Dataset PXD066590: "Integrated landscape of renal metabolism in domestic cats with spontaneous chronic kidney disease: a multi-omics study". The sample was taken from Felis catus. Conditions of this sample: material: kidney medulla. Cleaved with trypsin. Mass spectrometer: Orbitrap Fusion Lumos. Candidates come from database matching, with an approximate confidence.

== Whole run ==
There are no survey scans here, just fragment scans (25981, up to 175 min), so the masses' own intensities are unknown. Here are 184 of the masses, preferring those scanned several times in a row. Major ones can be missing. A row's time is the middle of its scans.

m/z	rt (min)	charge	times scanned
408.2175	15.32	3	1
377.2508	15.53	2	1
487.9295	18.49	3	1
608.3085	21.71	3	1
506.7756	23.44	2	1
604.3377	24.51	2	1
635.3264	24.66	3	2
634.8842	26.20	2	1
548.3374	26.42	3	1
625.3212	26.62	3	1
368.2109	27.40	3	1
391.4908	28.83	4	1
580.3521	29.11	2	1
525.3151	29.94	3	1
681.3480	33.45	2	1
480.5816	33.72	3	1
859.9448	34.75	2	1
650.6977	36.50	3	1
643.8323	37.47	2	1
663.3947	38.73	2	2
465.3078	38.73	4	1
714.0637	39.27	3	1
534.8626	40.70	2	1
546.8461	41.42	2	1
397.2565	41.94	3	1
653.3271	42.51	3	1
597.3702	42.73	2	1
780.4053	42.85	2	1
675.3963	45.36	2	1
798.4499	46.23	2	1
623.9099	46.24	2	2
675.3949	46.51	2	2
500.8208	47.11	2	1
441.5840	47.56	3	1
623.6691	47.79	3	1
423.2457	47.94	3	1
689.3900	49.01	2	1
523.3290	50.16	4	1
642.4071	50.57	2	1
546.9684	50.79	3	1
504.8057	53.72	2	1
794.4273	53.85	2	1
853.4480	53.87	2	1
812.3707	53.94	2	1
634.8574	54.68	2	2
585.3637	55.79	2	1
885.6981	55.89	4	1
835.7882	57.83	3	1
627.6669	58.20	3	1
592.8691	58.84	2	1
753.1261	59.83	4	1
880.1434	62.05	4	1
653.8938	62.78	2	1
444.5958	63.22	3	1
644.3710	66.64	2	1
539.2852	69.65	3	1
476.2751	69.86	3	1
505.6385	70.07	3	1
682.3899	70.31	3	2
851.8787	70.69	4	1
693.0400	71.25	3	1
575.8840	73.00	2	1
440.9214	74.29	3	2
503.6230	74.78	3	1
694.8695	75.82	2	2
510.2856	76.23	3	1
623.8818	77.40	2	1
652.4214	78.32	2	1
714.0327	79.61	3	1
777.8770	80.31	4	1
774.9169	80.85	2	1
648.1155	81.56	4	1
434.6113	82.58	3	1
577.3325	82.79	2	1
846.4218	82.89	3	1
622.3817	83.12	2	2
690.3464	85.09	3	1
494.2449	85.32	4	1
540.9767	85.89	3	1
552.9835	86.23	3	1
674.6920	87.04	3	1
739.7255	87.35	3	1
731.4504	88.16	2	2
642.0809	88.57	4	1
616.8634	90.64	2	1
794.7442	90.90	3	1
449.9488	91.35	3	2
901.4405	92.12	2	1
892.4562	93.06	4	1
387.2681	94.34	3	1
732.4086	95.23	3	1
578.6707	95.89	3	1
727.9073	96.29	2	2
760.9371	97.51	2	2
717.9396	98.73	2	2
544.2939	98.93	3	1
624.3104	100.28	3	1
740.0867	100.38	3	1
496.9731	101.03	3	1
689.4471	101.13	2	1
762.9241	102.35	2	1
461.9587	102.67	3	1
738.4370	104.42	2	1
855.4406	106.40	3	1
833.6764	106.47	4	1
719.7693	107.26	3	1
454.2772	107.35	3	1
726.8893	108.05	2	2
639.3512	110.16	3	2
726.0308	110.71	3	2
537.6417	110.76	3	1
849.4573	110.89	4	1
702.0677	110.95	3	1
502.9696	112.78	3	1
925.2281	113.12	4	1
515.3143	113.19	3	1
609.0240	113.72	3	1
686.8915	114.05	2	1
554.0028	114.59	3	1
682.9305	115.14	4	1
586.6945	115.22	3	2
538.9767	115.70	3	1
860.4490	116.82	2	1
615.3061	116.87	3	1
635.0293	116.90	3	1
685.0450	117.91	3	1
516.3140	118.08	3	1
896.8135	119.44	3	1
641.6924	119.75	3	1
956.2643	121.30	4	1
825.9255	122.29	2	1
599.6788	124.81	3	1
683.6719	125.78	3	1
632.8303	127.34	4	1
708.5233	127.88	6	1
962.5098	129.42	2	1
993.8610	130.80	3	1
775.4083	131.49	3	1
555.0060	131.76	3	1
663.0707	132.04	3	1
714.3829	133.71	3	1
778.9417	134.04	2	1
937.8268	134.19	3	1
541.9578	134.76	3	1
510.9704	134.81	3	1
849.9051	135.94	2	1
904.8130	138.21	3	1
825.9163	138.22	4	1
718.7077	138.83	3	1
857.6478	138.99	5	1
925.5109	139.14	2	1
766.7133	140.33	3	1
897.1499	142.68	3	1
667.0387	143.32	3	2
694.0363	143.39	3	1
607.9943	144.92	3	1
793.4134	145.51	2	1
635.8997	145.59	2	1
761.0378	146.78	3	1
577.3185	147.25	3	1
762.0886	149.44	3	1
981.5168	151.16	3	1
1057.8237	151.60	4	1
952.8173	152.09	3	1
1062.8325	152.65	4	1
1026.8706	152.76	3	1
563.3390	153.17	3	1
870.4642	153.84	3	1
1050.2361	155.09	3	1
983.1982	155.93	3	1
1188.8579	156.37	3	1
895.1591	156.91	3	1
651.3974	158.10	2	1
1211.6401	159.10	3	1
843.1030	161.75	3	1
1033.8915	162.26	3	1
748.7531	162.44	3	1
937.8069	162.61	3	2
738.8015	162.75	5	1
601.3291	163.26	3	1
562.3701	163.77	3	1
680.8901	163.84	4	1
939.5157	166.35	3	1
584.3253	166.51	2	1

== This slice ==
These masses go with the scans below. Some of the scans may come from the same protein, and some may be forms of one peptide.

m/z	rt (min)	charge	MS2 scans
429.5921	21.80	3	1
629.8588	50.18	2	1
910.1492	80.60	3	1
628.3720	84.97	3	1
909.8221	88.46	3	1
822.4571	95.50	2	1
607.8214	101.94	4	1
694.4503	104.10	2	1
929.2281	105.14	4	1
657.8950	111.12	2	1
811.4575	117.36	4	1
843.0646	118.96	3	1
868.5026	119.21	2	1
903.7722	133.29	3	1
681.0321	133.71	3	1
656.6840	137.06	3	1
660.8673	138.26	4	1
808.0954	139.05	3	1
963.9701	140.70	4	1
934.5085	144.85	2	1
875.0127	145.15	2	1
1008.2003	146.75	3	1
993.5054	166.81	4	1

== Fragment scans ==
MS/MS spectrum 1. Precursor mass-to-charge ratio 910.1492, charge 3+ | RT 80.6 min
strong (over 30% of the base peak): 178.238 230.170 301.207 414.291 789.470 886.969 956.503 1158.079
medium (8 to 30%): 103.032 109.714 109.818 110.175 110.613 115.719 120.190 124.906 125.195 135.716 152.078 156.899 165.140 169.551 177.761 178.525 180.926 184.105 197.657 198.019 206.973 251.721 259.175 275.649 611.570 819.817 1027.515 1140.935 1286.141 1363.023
Assignment: [+229.1629]-ALPC[+57.0215]AVDVRDEQQIN[+0.9840]NAVEK[+229.1629] (55%)
Assigned peaks: 230.170 is cleaved tag, 301.207 is b1, 414.291 is b2, 789.470 is y5, 886.969 is y13++, 956.503 is b7, 1027.515 is b16++, 1158.079 is y18++

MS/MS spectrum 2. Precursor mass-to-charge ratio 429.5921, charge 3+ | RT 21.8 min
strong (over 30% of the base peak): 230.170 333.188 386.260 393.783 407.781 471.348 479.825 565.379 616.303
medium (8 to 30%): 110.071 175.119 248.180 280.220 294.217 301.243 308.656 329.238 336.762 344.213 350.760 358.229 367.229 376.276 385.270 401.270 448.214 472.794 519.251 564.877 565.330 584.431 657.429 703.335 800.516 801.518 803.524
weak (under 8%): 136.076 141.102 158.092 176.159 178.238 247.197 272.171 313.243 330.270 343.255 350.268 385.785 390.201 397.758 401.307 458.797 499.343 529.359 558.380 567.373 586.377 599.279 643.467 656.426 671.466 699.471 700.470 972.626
Assignment: LK[+229.1629]LSPADGTR (99%)
Assigned peaks: 158.092 is y1-NH3, 175.119 is y1, 230.170 is cleaved tag, 308.656 is y6++, 333.188 is y3, 448.214 is y4, 471.348 is b2, 519.251 is y5, 558.380 is int. K[+229.1629]LS, 584.431 is b3, 599.279 is y6-NH3, 616.303 is y6, 643.467 is a4, 671.466 is b4, 703.335 is y7

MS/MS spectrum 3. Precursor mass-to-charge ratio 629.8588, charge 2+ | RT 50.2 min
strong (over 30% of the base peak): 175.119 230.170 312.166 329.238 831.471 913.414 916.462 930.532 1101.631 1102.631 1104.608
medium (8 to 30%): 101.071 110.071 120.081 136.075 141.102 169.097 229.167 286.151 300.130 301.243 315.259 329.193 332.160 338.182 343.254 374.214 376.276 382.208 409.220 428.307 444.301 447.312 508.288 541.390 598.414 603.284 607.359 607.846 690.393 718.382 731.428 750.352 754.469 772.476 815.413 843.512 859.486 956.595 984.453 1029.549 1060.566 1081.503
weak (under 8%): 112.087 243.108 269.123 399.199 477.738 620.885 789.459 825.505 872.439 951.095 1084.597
Assignment: [+229.1629]-ITWTQAPGR (99%)
Assigned peaks: 101.071 is imm(Q), 112.087 is imm(R-NH3), 175.119 is y1, 230.170 is cleaved tag, 312.166 is y3-NH3, 315.259 is a1, 329.193 is y3, 343.254 is b1, 444.301 is b2, 731.428 is b4, 815.413 is y7, 859.486 is b5, 916.462 is y8, 930.532 is b6, 1084.597 is b8

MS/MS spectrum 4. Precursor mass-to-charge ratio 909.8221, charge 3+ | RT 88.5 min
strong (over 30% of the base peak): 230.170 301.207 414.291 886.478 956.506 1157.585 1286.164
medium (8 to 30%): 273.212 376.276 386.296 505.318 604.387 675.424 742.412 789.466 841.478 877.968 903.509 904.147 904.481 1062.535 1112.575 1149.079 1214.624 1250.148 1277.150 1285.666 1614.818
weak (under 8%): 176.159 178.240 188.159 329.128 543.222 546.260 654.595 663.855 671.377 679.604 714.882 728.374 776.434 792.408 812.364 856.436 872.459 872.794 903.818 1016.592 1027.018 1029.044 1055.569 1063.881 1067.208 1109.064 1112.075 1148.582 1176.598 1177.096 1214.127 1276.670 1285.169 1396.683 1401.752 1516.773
Assignment: [+229.1629]-ALPC[+57.0215]AVDVRDEQQINNAVEK[+229.1629] (99%)
Assigned peaks: 230.170 is cleaved tag, 273.212 is a1, 301.207 is b1, 329.128 is int. PC[+57.0215]A, 376.276 is y1, 386.296 is a2, 414.291 is b2, 505.318 is y2, 543.222 is int. PC[+57.0215]AVD, 604.387 is y3, 663.855 is b10++, 671.377 is b4, 675.424 is y4, 728.374 is b11++, 742.412 is b5, 789.466 is y5, 792.408 is b12++, 841.478 is b6, 856.436 is b13++, 877.968 is y13-NH3++, 886.478 is y13++, 903.509 is y6, 903.818 is prec-H2O+++, 904.147 is prec-NH3+++, 904.481 is prec-NH3+++ iso1, 956.506 is b7, 1016.592 is y7, 1027.018 is b16++, 1029.044 is y16++, 1055.569 is b8, 1062.535 is b17++, 1109.064 is y17++, 1112.075 is b18++, 1112.575 is b18++ iso1, 1148.582 is y18-H2O++, 1149.079 is y18-NH3++, 1157.585 is y18++, 1176.598 is b19++, 1177.096 is b19++ iso1, 1214.127 is y19++, 1214.624 is y19++ iso1, 1401.752 is y10, 1516.773 is y11

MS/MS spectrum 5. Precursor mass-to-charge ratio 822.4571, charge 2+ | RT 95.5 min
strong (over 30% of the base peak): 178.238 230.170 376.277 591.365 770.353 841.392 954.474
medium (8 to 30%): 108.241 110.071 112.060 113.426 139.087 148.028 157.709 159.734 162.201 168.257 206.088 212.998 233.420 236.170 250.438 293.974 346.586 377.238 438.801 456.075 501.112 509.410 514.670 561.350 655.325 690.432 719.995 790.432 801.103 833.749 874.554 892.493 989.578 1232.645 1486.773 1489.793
Assignment: [+229.1629]-FYDDAIVSQK[+229.1629] (99%)
Assigned peaks: 230.170 is cleaved tag, 376.277 is y1, 377.238 is b1, 591.365 is y3, 655.325 is b3, 690.432 is y4, 770.353 is b4, 841.392 is b5, 874.554 is y6, 954.474 is b6, 989.578 is y7

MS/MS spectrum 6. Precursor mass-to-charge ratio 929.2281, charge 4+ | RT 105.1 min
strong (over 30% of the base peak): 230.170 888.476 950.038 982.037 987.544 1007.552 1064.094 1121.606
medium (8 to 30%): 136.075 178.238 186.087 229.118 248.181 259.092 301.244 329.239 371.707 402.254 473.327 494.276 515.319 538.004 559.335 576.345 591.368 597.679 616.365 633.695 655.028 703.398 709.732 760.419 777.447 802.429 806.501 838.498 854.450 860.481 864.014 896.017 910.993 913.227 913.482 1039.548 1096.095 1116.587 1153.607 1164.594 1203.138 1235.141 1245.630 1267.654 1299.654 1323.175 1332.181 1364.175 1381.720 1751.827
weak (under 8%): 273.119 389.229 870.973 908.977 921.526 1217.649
Assignment: [+229.1629]-VWTSGQVEEYDLDGDDINSRVEM[+15.9949]K[+229.1629]PK[+229.1629] (99%)
Assigned peaks: 136.075 is imm(Y), 186.087 is int. GQ, 229.118 is int. VE, 230.170 is cleaved tag, 259.092 is int. EE, 273.119 is int. SGQ, 301.244 is a1, 329.239 is b1, 473.327 is y2, 515.319 is b2, 559.335 is y10+++, 597.679 is y11+++, 616.365 is b3, 655.028 is y13+++, 703.398 is b4, 760.419 is b5, 806.501 is y10-CH4SO++, 838.498 is y10++, 860.481 is a6, 864.014 is y11-CH4SO++, 888.476 is b6, 896.017 is y11++, 913.227 is prec-CH4SO++++, 913.482 is prec-CH4SO++++ iso1, 950.038 is y13-CH4SO++, 982.037 is y13++, 987.544 is b7, 1007.552 is y14-CH4SO++, 1039.548 is y14++, 1064.094 is y15-CH4SO++, 1096.095 is y15++, 1116.587 is b8, 1121.606 is y16-CH4SO++, 1153.607 is y16++, 1203.138 is y17-CH4SO++, 1235.141 is y17++, 1245.630 is b9, 1267.654 is y18-CH4SO++, 1299.654 is y18++, 1332.181 is y19-CH4SO++, 1364.175 is y19++, 1751.827 is b13

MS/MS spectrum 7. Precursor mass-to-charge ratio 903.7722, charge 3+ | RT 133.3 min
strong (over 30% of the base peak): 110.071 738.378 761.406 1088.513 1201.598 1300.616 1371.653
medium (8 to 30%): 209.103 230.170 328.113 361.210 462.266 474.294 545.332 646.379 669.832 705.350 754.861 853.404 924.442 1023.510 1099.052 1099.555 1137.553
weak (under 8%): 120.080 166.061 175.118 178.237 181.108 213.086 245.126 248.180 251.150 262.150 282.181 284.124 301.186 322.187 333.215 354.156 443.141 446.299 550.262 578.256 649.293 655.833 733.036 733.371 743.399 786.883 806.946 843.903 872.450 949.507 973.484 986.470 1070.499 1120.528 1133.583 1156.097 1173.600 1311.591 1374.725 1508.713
Assignment: [+229.1629]-MIATDPDDIHAYNVADFESLSR (99%)
Assigned peaks: 110.071 is imm(H), 120.080 is imm(F), 175.118 is y1, 181.108 is int. HA-CO, 209.103 is int. HA, 213.086 is int. DP, 230.170 is cleaved tag, 245.126 is y2-NH3, 251.150 is int. IH, 262.150 is y2, 322.187 is int. IHA, 328.113 is int. DPD, 333.215 is a1, 361.210 is b1, 443.141 is int. DPDD, 446.299 is a2, 462.266 is y4, 474.294 is b2, 545.332 is b3, 578.256 is int. PDDIH, 646.379 is b4, 649.293 is int. PDDIHA, 669.832 is b10++, 705.350 is b11++, 738.378 is y6, 743.399 is b5-H2O, 754.861 is y13++, 761.406 is b5, 786.883 is b12++, 843.903 is b13++, 853.404 is y7, 924.442 is y8, 973.484 is b7, 986.470 is b16++, 1023.510 is y9, 1070.499 is b8-H2O, 1088.513 is b8, 1120.528 is y10-NH3, 1137.553 is y10, 1173.600 is a9, 1201.598 is b9, 1300.616 is y11, 1371.653 is y12, 1508.713 is y13

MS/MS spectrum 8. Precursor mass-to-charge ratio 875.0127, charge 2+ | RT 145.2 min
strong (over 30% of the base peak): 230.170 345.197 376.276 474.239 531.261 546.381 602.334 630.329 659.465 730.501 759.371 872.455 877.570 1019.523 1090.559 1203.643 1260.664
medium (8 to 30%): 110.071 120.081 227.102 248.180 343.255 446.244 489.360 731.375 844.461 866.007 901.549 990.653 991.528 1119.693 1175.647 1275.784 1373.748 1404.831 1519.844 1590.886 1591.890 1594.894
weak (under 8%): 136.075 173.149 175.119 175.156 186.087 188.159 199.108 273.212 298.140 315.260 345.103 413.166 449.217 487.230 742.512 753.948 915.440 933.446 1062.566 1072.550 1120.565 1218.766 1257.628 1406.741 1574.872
Assignment: [+229.1629]-DEGVELFAIGIK[+229.1629] (99%)
Assigned peaks: 120.081 is imm(F), 230.170 is cleaved tag, 345.197 is b1, 376.276 is y1, 446.244 is a2, 474.239 is b2, 489.360 is y2, 531.261 is b3, 546.381 is y3, 602.334 is a4, 630.329 is b4, 659.465 is y4, 730.501 is y5, 731.375 is a5, 759.371 is b5, 844.461 is a6, 866.007 is prec-H2O++, 872.455 is b6, 877.570 is y6, 990.653 is y7, 991.528 is a7, 1019.523 is b7, 1062.566 is a8, 1072.550 is b8-H2O, 1090.559 is b8, 1119.693 is y8, 1175.647 is a9, 1203.643 is b9, 1218.766 is y9, 1260.664 is b10, 1275.784 is y10, 1373.748 is b11, 1404.831 is y11

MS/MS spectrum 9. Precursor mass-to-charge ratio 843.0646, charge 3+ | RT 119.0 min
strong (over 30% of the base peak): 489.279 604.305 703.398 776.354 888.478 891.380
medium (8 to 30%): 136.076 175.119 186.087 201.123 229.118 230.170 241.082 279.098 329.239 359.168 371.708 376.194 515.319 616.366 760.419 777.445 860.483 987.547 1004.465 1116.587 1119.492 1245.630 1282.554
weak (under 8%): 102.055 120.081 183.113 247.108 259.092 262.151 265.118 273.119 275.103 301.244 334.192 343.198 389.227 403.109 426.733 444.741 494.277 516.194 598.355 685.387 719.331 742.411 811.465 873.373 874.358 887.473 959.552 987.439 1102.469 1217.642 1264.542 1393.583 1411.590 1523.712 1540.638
Compared with scan 6, the neutral mass is about 1186.71 Da lighter. The peaks in common include that scan's b2, b3, b4, b5, b6, b7, b8 and b9.
Assignment: [+229.1629]-VWTSGQVEEYDLDGDDINSR (99%)
Assigned peaks: 102.055 is imm(E), 136.076 is imm(Y), 175.119 is y1, 186.087 is int. GQ, 201.123 is int. VE-CO, 229.118 is int. VE, 230.170 is cleaved tag, 241.082 is int. EE-H2O, 259.092 is int. EE, 262.151 is y2, 273.119 is int. SGQ, 279.098 is int. YD, 301.244 is a1, 329.239 is b1, 359.168 is y3-NH3, 376.194 is y3, 403.109 is int. DGDD, 489.279 is y4, 515.319 is b2, 598.355 is b3-H2O, 604.305 is y5, 616.366 is b3, 685.387 is b4-H2O, 703.398 is b4, 719.331 is y6, 742.411 is b5-H2O, 760.419 is b5, 776.354 is y7, 860.483 is a6, 873.373 is y8-H2O, 874.358 is y8-NH3, 888.478 is b6, 891.380 is y8, 959.552 is a7, 987.439 is y9-NH3, 987.547 is b7, 1004.465 is y9, 1102.469 is y10-NH3, 1116.587 is b8, 1119.492 is y10, 1217.642 is a9, 1245.630 is b9, 1264.542 is y11-H2O, 1282.554 is y11, 1393.583 is y12-H2O, 1411.590 is y12, 1523.712 is b11, 1540.638 is y13

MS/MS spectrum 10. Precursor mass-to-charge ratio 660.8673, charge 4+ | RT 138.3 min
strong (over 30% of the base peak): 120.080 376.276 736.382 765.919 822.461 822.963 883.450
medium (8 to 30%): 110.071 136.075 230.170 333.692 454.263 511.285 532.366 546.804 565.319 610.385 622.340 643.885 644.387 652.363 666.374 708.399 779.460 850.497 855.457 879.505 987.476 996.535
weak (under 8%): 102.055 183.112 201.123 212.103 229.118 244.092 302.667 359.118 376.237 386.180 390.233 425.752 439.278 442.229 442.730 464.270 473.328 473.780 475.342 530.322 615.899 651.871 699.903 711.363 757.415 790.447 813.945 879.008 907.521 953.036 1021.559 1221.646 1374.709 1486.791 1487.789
Assignment: [+229.1629]-SFTGNFIIDENILREEGVK[+229.1629] isolated at M+1 (99%)
Assigned peaks: 102.055 is imm(E), 120.080 is imm(F), 201.123 is int. ID-CO, 229.118 is int. ID, 230.170 is cleaved tag, 244.092 is int. EN, 359.118 is int. DEN, 376.276 is y1, 464.270 is b2, 473.780 is y6++, 475.342 is y2, 530.322 is y7++, 532.366 is y3, 565.319 is b3, 622.340 is b4, 643.885 is y9++, 644.387 is y4-NH3, 708.399 is y10++, 736.382 is b5, 765.919 is y11++, 790.447 is y5, 813.945 is y12-NH3++, 822.461 is y12++, 822.963 is y12++ iso1, 855.457 is a6, 879.008 is y13++, 879.505 is y13++ iso1, 883.450 is b6, 996.535 is b7

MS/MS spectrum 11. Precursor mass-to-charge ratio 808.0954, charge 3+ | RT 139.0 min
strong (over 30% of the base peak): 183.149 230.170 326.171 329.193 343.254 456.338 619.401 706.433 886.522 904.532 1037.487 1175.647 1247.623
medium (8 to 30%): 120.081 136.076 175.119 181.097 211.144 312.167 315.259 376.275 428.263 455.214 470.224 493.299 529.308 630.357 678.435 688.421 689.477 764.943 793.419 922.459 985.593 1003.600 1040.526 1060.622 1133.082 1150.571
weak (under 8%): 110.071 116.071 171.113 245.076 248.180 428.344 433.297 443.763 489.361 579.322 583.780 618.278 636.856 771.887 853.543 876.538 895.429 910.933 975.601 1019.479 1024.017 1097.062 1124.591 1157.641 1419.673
Assignment: [+229.1629]-IIYSPTVGDPIDEYTTVPGR (99%)
Assigned peaks: 136.076 is imm(Y), 175.119 is y1, 183.149 is int. PI-CO, 211.144 is int. PI, 230.170 is cleaved tag, 245.076 is int. DE, 312.167 is y3-NH3, 315.259 is a1, 326.171 is int. DPI, 329.193 is y3, 343.254 is b1, 428.263 is y4, 428.344 is a2, 455.214 is int. PIDE, 456.338 is b2, 470.224 is int. PTVGD, 529.308 is y5, 618.278 is int. PIDEY, 619.401 is b3, 630.357 is y6, 678.435 is a4, 688.421 is b4-H2O, 706.433 is b4, 793.419 is y7, 876.538 is a6, 886.522 is b6-H2O, 904.532 is b6, 922.459 is y8, 975.601 is a7, 985.593 is b7-H2O, 1003.600 is b7, 1019.479 is y9-H2O, 1037.487 is y9, 1060.622 is b8, 1150.571 is y10, 1157.641 is b9-H2O, 1175.647 is b9, 1247.623 is y11, 1419.673 is y13

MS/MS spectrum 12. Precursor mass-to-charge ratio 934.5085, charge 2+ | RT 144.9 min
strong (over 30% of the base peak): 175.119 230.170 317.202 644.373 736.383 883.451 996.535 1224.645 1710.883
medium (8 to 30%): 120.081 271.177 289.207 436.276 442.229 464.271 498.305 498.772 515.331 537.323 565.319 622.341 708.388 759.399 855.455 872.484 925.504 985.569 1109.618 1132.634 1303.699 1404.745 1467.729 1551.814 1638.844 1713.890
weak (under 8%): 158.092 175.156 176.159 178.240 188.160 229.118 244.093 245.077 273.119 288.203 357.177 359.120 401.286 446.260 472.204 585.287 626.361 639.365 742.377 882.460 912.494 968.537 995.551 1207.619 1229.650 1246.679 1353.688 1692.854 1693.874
Assignment: [+229.1629]-SFTGNFIIDENILR (99%)
Assigned peaks: 120.081 is imm(F), 158.092 is y1-NH3, 175.119 is y1, 229.118 is int. ID, 230.170 is cleaved tag, 244.093 is int. EN, 245.077 is int. DE, 271.177 is y2-NH3, 273.119 is int. TGN, 288.203 is y2, 289.207 is a1, 317.202 is b1, 357.177 is int. ENI, 359.120 is int. DEN, 401.286 is y3, 436.276 is a2, 446.260 is b2-H2O, 464.271 is b2, 472.204 is int. IDEN, 498.305 is y4-NH3, 515.331 is y4, 537.323 is a3, 565.319 is b3, 622.341 is b4, 626.361 is y5-H2O, 644.373 is y5, 708.388 is a5, 736.383 is b5, 742.377 is y6-NH3, 759.399 is y6, 855.455 is y7-NH3, 872.484 is y7, 883.451 is b6, 925.504 is prec-H2O++, 968.537 is y8-NH3, 985.569 is y8, 996.535 is b7, 1109.618 is b8, 1132.634 is y9, 1207.619 is b9-NH3, 1224.645 is b9, 1229.650 is y10-NH3, 1246.679 is y10, 1303.699 is y11, 1353.688 is b10, 1404.745 is y12, 1467.729 is b11, 1551.814 is y13

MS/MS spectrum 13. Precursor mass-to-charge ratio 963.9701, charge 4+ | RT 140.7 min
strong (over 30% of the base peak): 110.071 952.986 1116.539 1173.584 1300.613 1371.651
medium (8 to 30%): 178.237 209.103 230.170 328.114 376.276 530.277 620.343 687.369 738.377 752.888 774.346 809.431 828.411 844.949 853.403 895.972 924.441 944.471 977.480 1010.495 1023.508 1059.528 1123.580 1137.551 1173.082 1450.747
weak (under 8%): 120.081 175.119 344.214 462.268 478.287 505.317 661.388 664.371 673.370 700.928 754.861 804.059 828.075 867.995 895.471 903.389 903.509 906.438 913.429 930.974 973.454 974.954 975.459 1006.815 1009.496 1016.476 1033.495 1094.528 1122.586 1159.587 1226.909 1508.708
Against scan 7, the neutral mass is about 1143.56 Da heavier. Recurring here: scan 7's y7, y8, y9, y10, y11, y12, y13 and y13++.
Assignment: [+229.1629]-NADEDELK[+229.1629]MIATDPDDIHAYNVADFESLSR (99%)
Assigned peaks: 110.071 is imm(H), 120.081 is imm(F), 175.119 is y1, 209.103 is int. HA, 230.170 is cleaved tag, 328.114 is int. DPD, 344.214 is b1, 462.268 is y4, 530.277 is b3, 687.369 is b8++, 738.377 is y6, 752.888 is b9++, 754.861 is y13++, 774.346 is b5, 809.431 is b10++, 828.075 is b18+++, 828.411 is b18+++ iso1, 844.949 is b11++, 853.403 is y7, 895.471 is b12++, 895.972 is b12++ iso1, 903.389 is b6, 906.438 is y8-H2O, 924.441 is y8, 944.471 is b13-NH3++, 952.986 is b13++, 974.954 is y17++, 975.459 is y17++ iso1, 1016.476 is b7, 1023.508 is y9, 1116.539 is b16++, 1137.551 is y10, 1173.082 is b17++, 1173.584 is b17++ iso1, 1300.613 is y11, 1371.651 is y12, 1508.708 is y13

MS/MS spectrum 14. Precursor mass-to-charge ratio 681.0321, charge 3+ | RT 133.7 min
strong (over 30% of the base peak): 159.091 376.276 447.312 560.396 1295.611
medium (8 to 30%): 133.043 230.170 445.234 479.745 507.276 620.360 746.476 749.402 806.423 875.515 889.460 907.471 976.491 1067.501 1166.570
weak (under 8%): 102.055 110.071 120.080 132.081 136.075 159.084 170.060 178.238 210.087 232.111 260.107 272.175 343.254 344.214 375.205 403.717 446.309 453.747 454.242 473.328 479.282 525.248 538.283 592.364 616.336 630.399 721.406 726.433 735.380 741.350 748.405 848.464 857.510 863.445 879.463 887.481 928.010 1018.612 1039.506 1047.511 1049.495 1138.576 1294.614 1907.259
Assignment: [+229.1629]-NYLEGTC[+57.0215]VEWLAK[+229.1629] (99%)
Assigned peaks: 102.055 is imm(E), 133.043 is imm(C(cam)), 136.075 is imm(Y), 159.091 is imm(W), 230.170 is cleaved tag, 232.111 is int. C[+57.0215]V-CO, 260.107 is int. C[+57.0215]V, 344.214 is b1, 376.276 is y1, 447.312 is y2, 479.282 is a2, 507.276 is b2, 560.396 is y3, 592.364 is a3, 620.360 is b3, 721.406 is a4, 746.476 is y4, 749.402 is b4, 806.423 is b5, 857.510 is y5-H2O, 875.515 is y5, 889.460 is b6-H2O, 907.471 is b6, 1039.506 is a7, 1049.495 is b7-H2O, 1067.501 is b7, 1138.576 is a8, 1166.570 is b8, 1295.611 is b9

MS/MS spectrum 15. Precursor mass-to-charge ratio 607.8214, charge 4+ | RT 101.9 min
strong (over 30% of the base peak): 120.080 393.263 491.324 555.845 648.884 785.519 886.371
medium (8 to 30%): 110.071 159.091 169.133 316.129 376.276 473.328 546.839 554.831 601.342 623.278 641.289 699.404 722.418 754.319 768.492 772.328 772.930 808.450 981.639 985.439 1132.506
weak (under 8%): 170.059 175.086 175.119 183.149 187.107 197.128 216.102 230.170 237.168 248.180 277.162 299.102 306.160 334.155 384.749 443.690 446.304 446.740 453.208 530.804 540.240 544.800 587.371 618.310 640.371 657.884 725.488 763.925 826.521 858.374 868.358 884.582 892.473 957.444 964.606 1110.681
Assignment: DVTHSTMNVFWEPVPGK[+229.1629]VR (99%)
Assigned peaks: 110.071 is imm(H), 120.080 is imm(F), 159.091 is imm(W), 169.133 is int. PV-CO, 175.119 is y1, 187.107 is a2, 197.128 is int. PV, 230.170 is cleaved tag, 306.160 is int. FW-CO, 316.129 is int. WE, 334.155 is int. FW, 384.749 is y5-NH3++, 393.263 is y5++, 443.690 is b8++, 453.208 is b4, 491.324 is y7++, 540.240 is b5, 546.839 is y8-H2O++, 555.845 is y8++, 623.278 is b6-H2O, 640.371 is y9-NH3++, 641.289 is b6, 648.884 is y9++, 722.418 is y10++, 754.319 is b7-H2O, 768.492 is y5-NH3, 772.328 is b7, 785.519 is y5, 858.374 is a8, 868.358 is b8-H2O, 884.582 is y6, 886.371 is b8, 957.444 is a9, 964.606 is y7-NH3, 981.639 is y7, 985.439 is b9, 1110.681 is y8, 1132.506 is b10

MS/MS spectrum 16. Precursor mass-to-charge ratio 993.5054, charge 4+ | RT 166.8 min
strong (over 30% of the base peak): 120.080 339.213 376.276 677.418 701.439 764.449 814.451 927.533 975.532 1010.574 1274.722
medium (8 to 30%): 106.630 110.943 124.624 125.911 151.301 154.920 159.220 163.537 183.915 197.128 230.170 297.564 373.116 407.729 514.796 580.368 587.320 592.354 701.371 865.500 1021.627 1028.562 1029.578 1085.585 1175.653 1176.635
Assignment: [+229.1629]-IEDNLITFVC[+57.0215]ETATSSC[+57.0215]PLIYLDGYTSPGFK[+229.1629] isolated at M+1 (90%)
Assigned peaks: 120.080 is imm(F), 230.170 is cleaved tag, 339.213 is y4++, 376.276 is y1, 580.368 is y3, 587.320 is b3, 677.418 is y4, 701.371 is b4, 764.449 is y5, 814.451 is b5, 865.500 is y6, 927.533 is b6, 1010.574 is b7-H2O, 1028.562 is y7, 1085.585 is y8, 1175.653 is b8, 1274.722 is b9

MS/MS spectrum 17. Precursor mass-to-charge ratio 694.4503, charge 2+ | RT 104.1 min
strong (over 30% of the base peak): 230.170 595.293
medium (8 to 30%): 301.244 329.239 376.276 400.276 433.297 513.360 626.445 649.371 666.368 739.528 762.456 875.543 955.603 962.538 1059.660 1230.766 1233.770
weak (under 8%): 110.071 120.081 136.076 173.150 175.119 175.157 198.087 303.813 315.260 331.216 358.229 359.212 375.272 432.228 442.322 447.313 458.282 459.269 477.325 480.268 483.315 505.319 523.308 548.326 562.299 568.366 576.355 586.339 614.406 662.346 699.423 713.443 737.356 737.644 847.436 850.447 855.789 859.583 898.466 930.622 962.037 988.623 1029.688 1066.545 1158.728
Assignment: [+229.1629]-VAIIITDGK[+229.1629] (99%)
Assigned peaks: 230.170 is cleaved tag, 301.244 is a1, 329.239 is b1, 376.276 is y1, 400.276 is b2, 433.297 is y2, 513.360 is b3, 548.326 is y3, 626.445 is b4, 649.371 is y4, 739.528 is b5, 762.456 is y5, 875.543 is y6, 955.603 is b7, 988.623 is y7, 1059.660 is y8

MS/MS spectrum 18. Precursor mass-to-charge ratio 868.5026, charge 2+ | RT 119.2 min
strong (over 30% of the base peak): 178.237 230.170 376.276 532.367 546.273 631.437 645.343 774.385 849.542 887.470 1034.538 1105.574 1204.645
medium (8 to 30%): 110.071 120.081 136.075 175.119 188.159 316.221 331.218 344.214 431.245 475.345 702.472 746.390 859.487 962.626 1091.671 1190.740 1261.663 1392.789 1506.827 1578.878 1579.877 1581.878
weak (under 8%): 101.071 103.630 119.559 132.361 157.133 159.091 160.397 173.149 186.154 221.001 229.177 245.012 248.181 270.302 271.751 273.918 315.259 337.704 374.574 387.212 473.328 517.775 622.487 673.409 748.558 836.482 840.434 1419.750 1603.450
Assignment: [+229.1629]-NSDVEIFAVGVK[+229.1629] (99%)
Assigned peaks: 120.081 is imm(F), 230.170 is cleaved tag, 316.221 is a1, 344.214 is b1, 376.276 is y1, 431.245 is b2, 475.345 is y2, 532.367 is y3, 546.273 is b3, 631.437 is y4, 645.343 is b4, 702.472 is y5, 746.390 is a5, 774.385 is b5, 849.542 is y6, 887.470 is b6, 962.626 is y7, 1034.538 is b7, 1091.671 is y8, 1105.574 is b8, 1190.740 is y9, 1204.645 is b9, 1261.663 is b10, 1392.789 is y11

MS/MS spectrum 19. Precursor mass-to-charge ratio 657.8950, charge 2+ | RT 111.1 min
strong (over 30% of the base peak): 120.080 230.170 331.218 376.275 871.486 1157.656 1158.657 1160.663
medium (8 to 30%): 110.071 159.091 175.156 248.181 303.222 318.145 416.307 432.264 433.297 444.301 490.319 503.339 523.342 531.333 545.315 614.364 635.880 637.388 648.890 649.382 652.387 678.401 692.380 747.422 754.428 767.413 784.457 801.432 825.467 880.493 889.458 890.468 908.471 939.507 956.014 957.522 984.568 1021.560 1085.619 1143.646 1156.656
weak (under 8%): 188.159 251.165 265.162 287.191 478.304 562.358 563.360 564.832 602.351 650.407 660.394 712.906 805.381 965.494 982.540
Assignment: [+229.1629]-TLSFFNK[+229.1629] (99%)
Assigned peaks: 120.080 is imm(F), 230.170 is cleaved tag, 303.222 is a1, 331.218 is b1, 376.275 is y1, 416.307 is a2, 444.301 is b2, 490.319 is y2, 503.339 is a3, 531.333 is b3, 637.388 is y3, 648.890 is prec-H2O++, 649.382 is prec-NH3++, 650.407 is a4, 660.394 is b4-H2O, 678.401 is b4, 784.457 is y4, 825.467 is b5, 871.486 is y5, 939.507 is b6, 984.568 is y6

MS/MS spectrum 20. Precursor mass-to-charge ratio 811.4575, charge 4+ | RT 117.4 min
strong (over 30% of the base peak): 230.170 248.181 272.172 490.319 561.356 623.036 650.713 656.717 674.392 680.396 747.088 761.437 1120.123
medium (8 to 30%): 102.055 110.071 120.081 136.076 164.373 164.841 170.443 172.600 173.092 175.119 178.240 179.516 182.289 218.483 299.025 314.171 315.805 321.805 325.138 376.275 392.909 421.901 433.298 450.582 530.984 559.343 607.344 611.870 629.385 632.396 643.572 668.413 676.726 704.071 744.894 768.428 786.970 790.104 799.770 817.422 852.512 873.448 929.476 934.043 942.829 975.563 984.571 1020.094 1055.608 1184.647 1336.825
Assignment: [+229.1629]-TTQAHPK[+229.1629]LPGTIYTAAEEIEAAGGK[+229.1629] isolated at M+1 (99%)
Assigned peaks: 102.055 is imm(E), 110.071 is imm(H), 136.076 is imm(Y), 173.092 is int. TA, 230.170 is cleaved tag, 314.171 is int. IEA, 376.275 is y1, 433.298 is y2, 490.319 is y3, 530.984 is b11+++, 561.356 is y4, 611.870 is b7++, 623.036 is b13+++, 632.396 is y5, 656.717 is b14+++, 668.413 is b8++, 680.396 is b15+++, 704.071 is b16+++, 747.088 is b17+++, 761.437 is y6, 768.428 is b5, 786.970 is b11-H2O++, 790.104 is b18+++, 852.512 is b12++, 934.043 is b13++, 975.563 is b14-H2O++, 984.571 is b14++, 1020.094 is b15++, 1055.608 is b16++, 1120.123 is b17++, 1184.647 is b18++

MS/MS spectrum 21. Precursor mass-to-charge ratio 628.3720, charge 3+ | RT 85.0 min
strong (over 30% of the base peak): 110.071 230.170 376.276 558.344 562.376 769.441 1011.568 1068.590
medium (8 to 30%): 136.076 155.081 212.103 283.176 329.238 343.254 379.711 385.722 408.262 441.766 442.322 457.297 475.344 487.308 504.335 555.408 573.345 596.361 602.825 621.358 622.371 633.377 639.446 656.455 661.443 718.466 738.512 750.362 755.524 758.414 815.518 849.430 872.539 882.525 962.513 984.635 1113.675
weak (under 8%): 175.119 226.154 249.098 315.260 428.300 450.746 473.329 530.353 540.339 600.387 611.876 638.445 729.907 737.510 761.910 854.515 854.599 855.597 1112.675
Assignment: [+229.1629]-VQTPNLEGPGVSVK[+229.1629] (99%)
Assigned peaks: 155.081 is int. GP, 212.103 is int. PN, 230.170 is cleaved tag, 329.238 is b1, 376.276 is y1, 408.262 is y6++, 457.297 is b2, 475.344 is y2, 530.353 is a3, 540.339 is b3-H2O, 558.344 is b3, 562.376 is y3, 622.371 is prec-H2O+++, 661.443 is y4, 718.466 is y5, 769.441 is b5, 815.518 is y6, 872.539 is y7, 882.525 is b6, 1011.568 is b7, 1068.590 is b8

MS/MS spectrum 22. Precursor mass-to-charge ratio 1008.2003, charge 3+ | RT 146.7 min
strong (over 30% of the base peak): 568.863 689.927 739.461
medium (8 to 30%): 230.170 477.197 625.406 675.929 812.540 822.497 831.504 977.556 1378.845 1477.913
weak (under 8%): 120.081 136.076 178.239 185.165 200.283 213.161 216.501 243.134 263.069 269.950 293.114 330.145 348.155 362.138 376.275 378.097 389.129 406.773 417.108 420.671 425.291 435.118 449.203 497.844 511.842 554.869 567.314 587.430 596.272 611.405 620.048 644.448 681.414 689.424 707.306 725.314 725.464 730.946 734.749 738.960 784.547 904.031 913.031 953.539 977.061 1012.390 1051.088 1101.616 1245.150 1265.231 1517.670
Assignment: [+229.1629]-K[+229.1629]GPAPLNLEVPSYEFTGDDM[+15.9949]VIVG (99%)
Assigned peaks: 120.081 is imm(F), 136.076 is imm(Y), 185.165 is int. VI-CO, 213.161 is int. VI, 230.170 is cleaved tag, 243.134 is int. LE, 263.069 is int. DM[+15.9949], 293.114 is int. YE, 330.145 is int. PSY-H2O, 348.155 is int. PSY, 362.138 is int. DM[+15.9949]V, 378.097 is int. DDM[+15.9949], 389.129 is int. TGDD, 406.773 is b4++, 435.118 is int. GDDM[+15.9949], 477.197 is int. PSYE, 511.842 is b6++, 567.314 is int. PLNLE, 568.863 is b7++, 587.430 is b1, 625.406 is b8++, 644.448 is b2, 681.414 is b9-NH3++, 689.927 is b9++, 725.314 is int. PSYEFT, 730.946 is b10-NH3++, 739.461 is b10++, 784.547 is a4, 812.540 is b4, 822.497 is b12-H2O++, 831.504 is b12++, 904.031 is b13-H2O++, 913.031 is b13++, 977.556 is b14++, 1051.088 is b15++, 1101.616 is b16++, 1245.150 is b19++, 1378.845 is b9, 1477.913 is b10

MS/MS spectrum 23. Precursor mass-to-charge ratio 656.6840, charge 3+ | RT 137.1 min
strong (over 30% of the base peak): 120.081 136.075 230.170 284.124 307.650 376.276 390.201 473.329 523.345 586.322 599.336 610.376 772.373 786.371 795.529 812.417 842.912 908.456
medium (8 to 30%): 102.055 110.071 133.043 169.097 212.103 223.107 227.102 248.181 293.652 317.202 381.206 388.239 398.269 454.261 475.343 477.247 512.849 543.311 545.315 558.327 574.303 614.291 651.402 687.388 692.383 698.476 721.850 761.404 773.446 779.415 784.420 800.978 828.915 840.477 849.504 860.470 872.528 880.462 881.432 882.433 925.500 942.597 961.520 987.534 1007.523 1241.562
Assignment: [+229.1629]-DLSFSEVTSYSFK[+229.1629] (99%)
Assigned peaks: 102.055 is imm(E), 120.081 is imm(F), 136.075 is imm(Y), 230.170 is cleaved tag, 317.202 is a1, 376.276 is y1, 523.345 is y2, 545.315 is b3, 610.376 is y3, 692.383 is b4, 761.404 is b5-H2O, 773.446 is y4, 779.415 is b5, 860.470 is y5, 880.462 is a6, 908.456 is b6, 961.520 is y6, 1007.523 is b7

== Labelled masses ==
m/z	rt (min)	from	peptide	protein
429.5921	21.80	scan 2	LK[+229.1629]LSPADGTR	COL12A1
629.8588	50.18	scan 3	[+229.1629]-ITWTQAPGR	COL12A1
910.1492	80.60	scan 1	[+229.1629]-ALPC[+57.0215]AVDVRDEQQIN[+0.9840]NAVEK[+229.1629] (uncertain)	HSDL2, if the peptide is right
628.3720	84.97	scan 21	[+229.1629]-VQTPNLEGPGVSVK[+229.1629]	COL12A1
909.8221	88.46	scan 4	[+229.1629]-ALPC[+57.0215]AVDVRDEQQINNAVEK[+229.1629]	HSDL2
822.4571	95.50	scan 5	[+229.1629]-FYDDAIVSQK[+229.1629]	SNRNP200
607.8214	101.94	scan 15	DVTHSTMNVFWEPVPGK[+229.1629]VR	COL12A1
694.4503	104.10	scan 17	[+229.1629]-VAIIITDGK[+229.1629]	COL12A1
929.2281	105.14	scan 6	[+229.1629]-VWTSGQVEEYDLDGDDINSRVEM[+15.9949]K[+229.1629]PK[+229.1629]	AQP1
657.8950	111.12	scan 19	[+229.1629]-TLSFFNK[+229.1629]	COL12A1
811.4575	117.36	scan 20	[+229.1629]-TTQAHPK[+229.1629]LPGTIYTAAEEIEAAGGK[+229.1629] isolated at M+1	HSDL2
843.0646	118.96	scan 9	[+229.1629]-VWTSGQVEEYDLDGDDINSR	AQP1
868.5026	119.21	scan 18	[+229.1629]-NSDVEIFAVGVK[+229.1629]	COL12A1
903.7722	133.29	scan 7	[+229.1629]-MIATDPDDIHAYNVADFESLSR	COL12A1
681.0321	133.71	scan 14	[+229.1629]-NYLEGTC[+57.0215]VEWLAK[+229.1629]	Ig-like domain-containing protein (A0ABI7Z5P2)
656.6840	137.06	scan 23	[+229.1629]-DLSFSEVTSYSFK[+229.1629]	COL12A1
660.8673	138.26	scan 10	[+229.1629]-SFTGNFIIDENILREEGVK[+229.1629] isolated at M+1	HSDL2
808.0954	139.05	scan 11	[+229.1629]-IIYSPTVGDPIDEYTTVPGR	COL12A1
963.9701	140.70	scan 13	[+229.1629]-NADEDELK[+229.1629]MIATDPDDIHAYNVADFESLSR	COL12A1
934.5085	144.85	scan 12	[+229.1629]-SFTGNFIIDENILR	HSDL2
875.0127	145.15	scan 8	[+229.1629]-DEGVELFAIGIK[+229.1629]	COL12A1
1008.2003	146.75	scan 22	[+229.1629]-K[+229.1629]GPAPLNLEVPSYEFTGDDM[+15.9949]VIVG	UQCRFS1
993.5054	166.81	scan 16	[+229.1629]-IEDNLITFVC[+57.0215]ETATSSC[+57.0215]PLIYLDGYTSPGFK[+229.1629] isolated at M+1	COL12A1

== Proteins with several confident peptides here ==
- Scans 2, 3, 7, 8, 11, 13, 15, 16, 17, 18, 19, 21 and 23: 13 peptides of Collagen type XII alpha 1 chain (COL12A1, A0ABI7XGY5). These scans cover residues 244-252, 566-577, 637-649, 741-749, 1325-1366, 1576-1594, 2056-2075, 2234-2243, 2273-2286, 2491-2521 and 2617-2623 of its 3062 residues.
- Scans 4, 10, 12 and 20: 4 peptides of Hydroxysteroid dehydrogenase-like protein 2 (HSDL2, A0ABI7WY11). These scans cover residues 43-87 and 237-255 of its 418 residues. Scan 1 may belong here too.
- Scans 6 and 9: 2 peptides of Aquaporin-1 (AQP1, A0ABI7XLC5). These scans cover residues 269-294 of its 294 residues.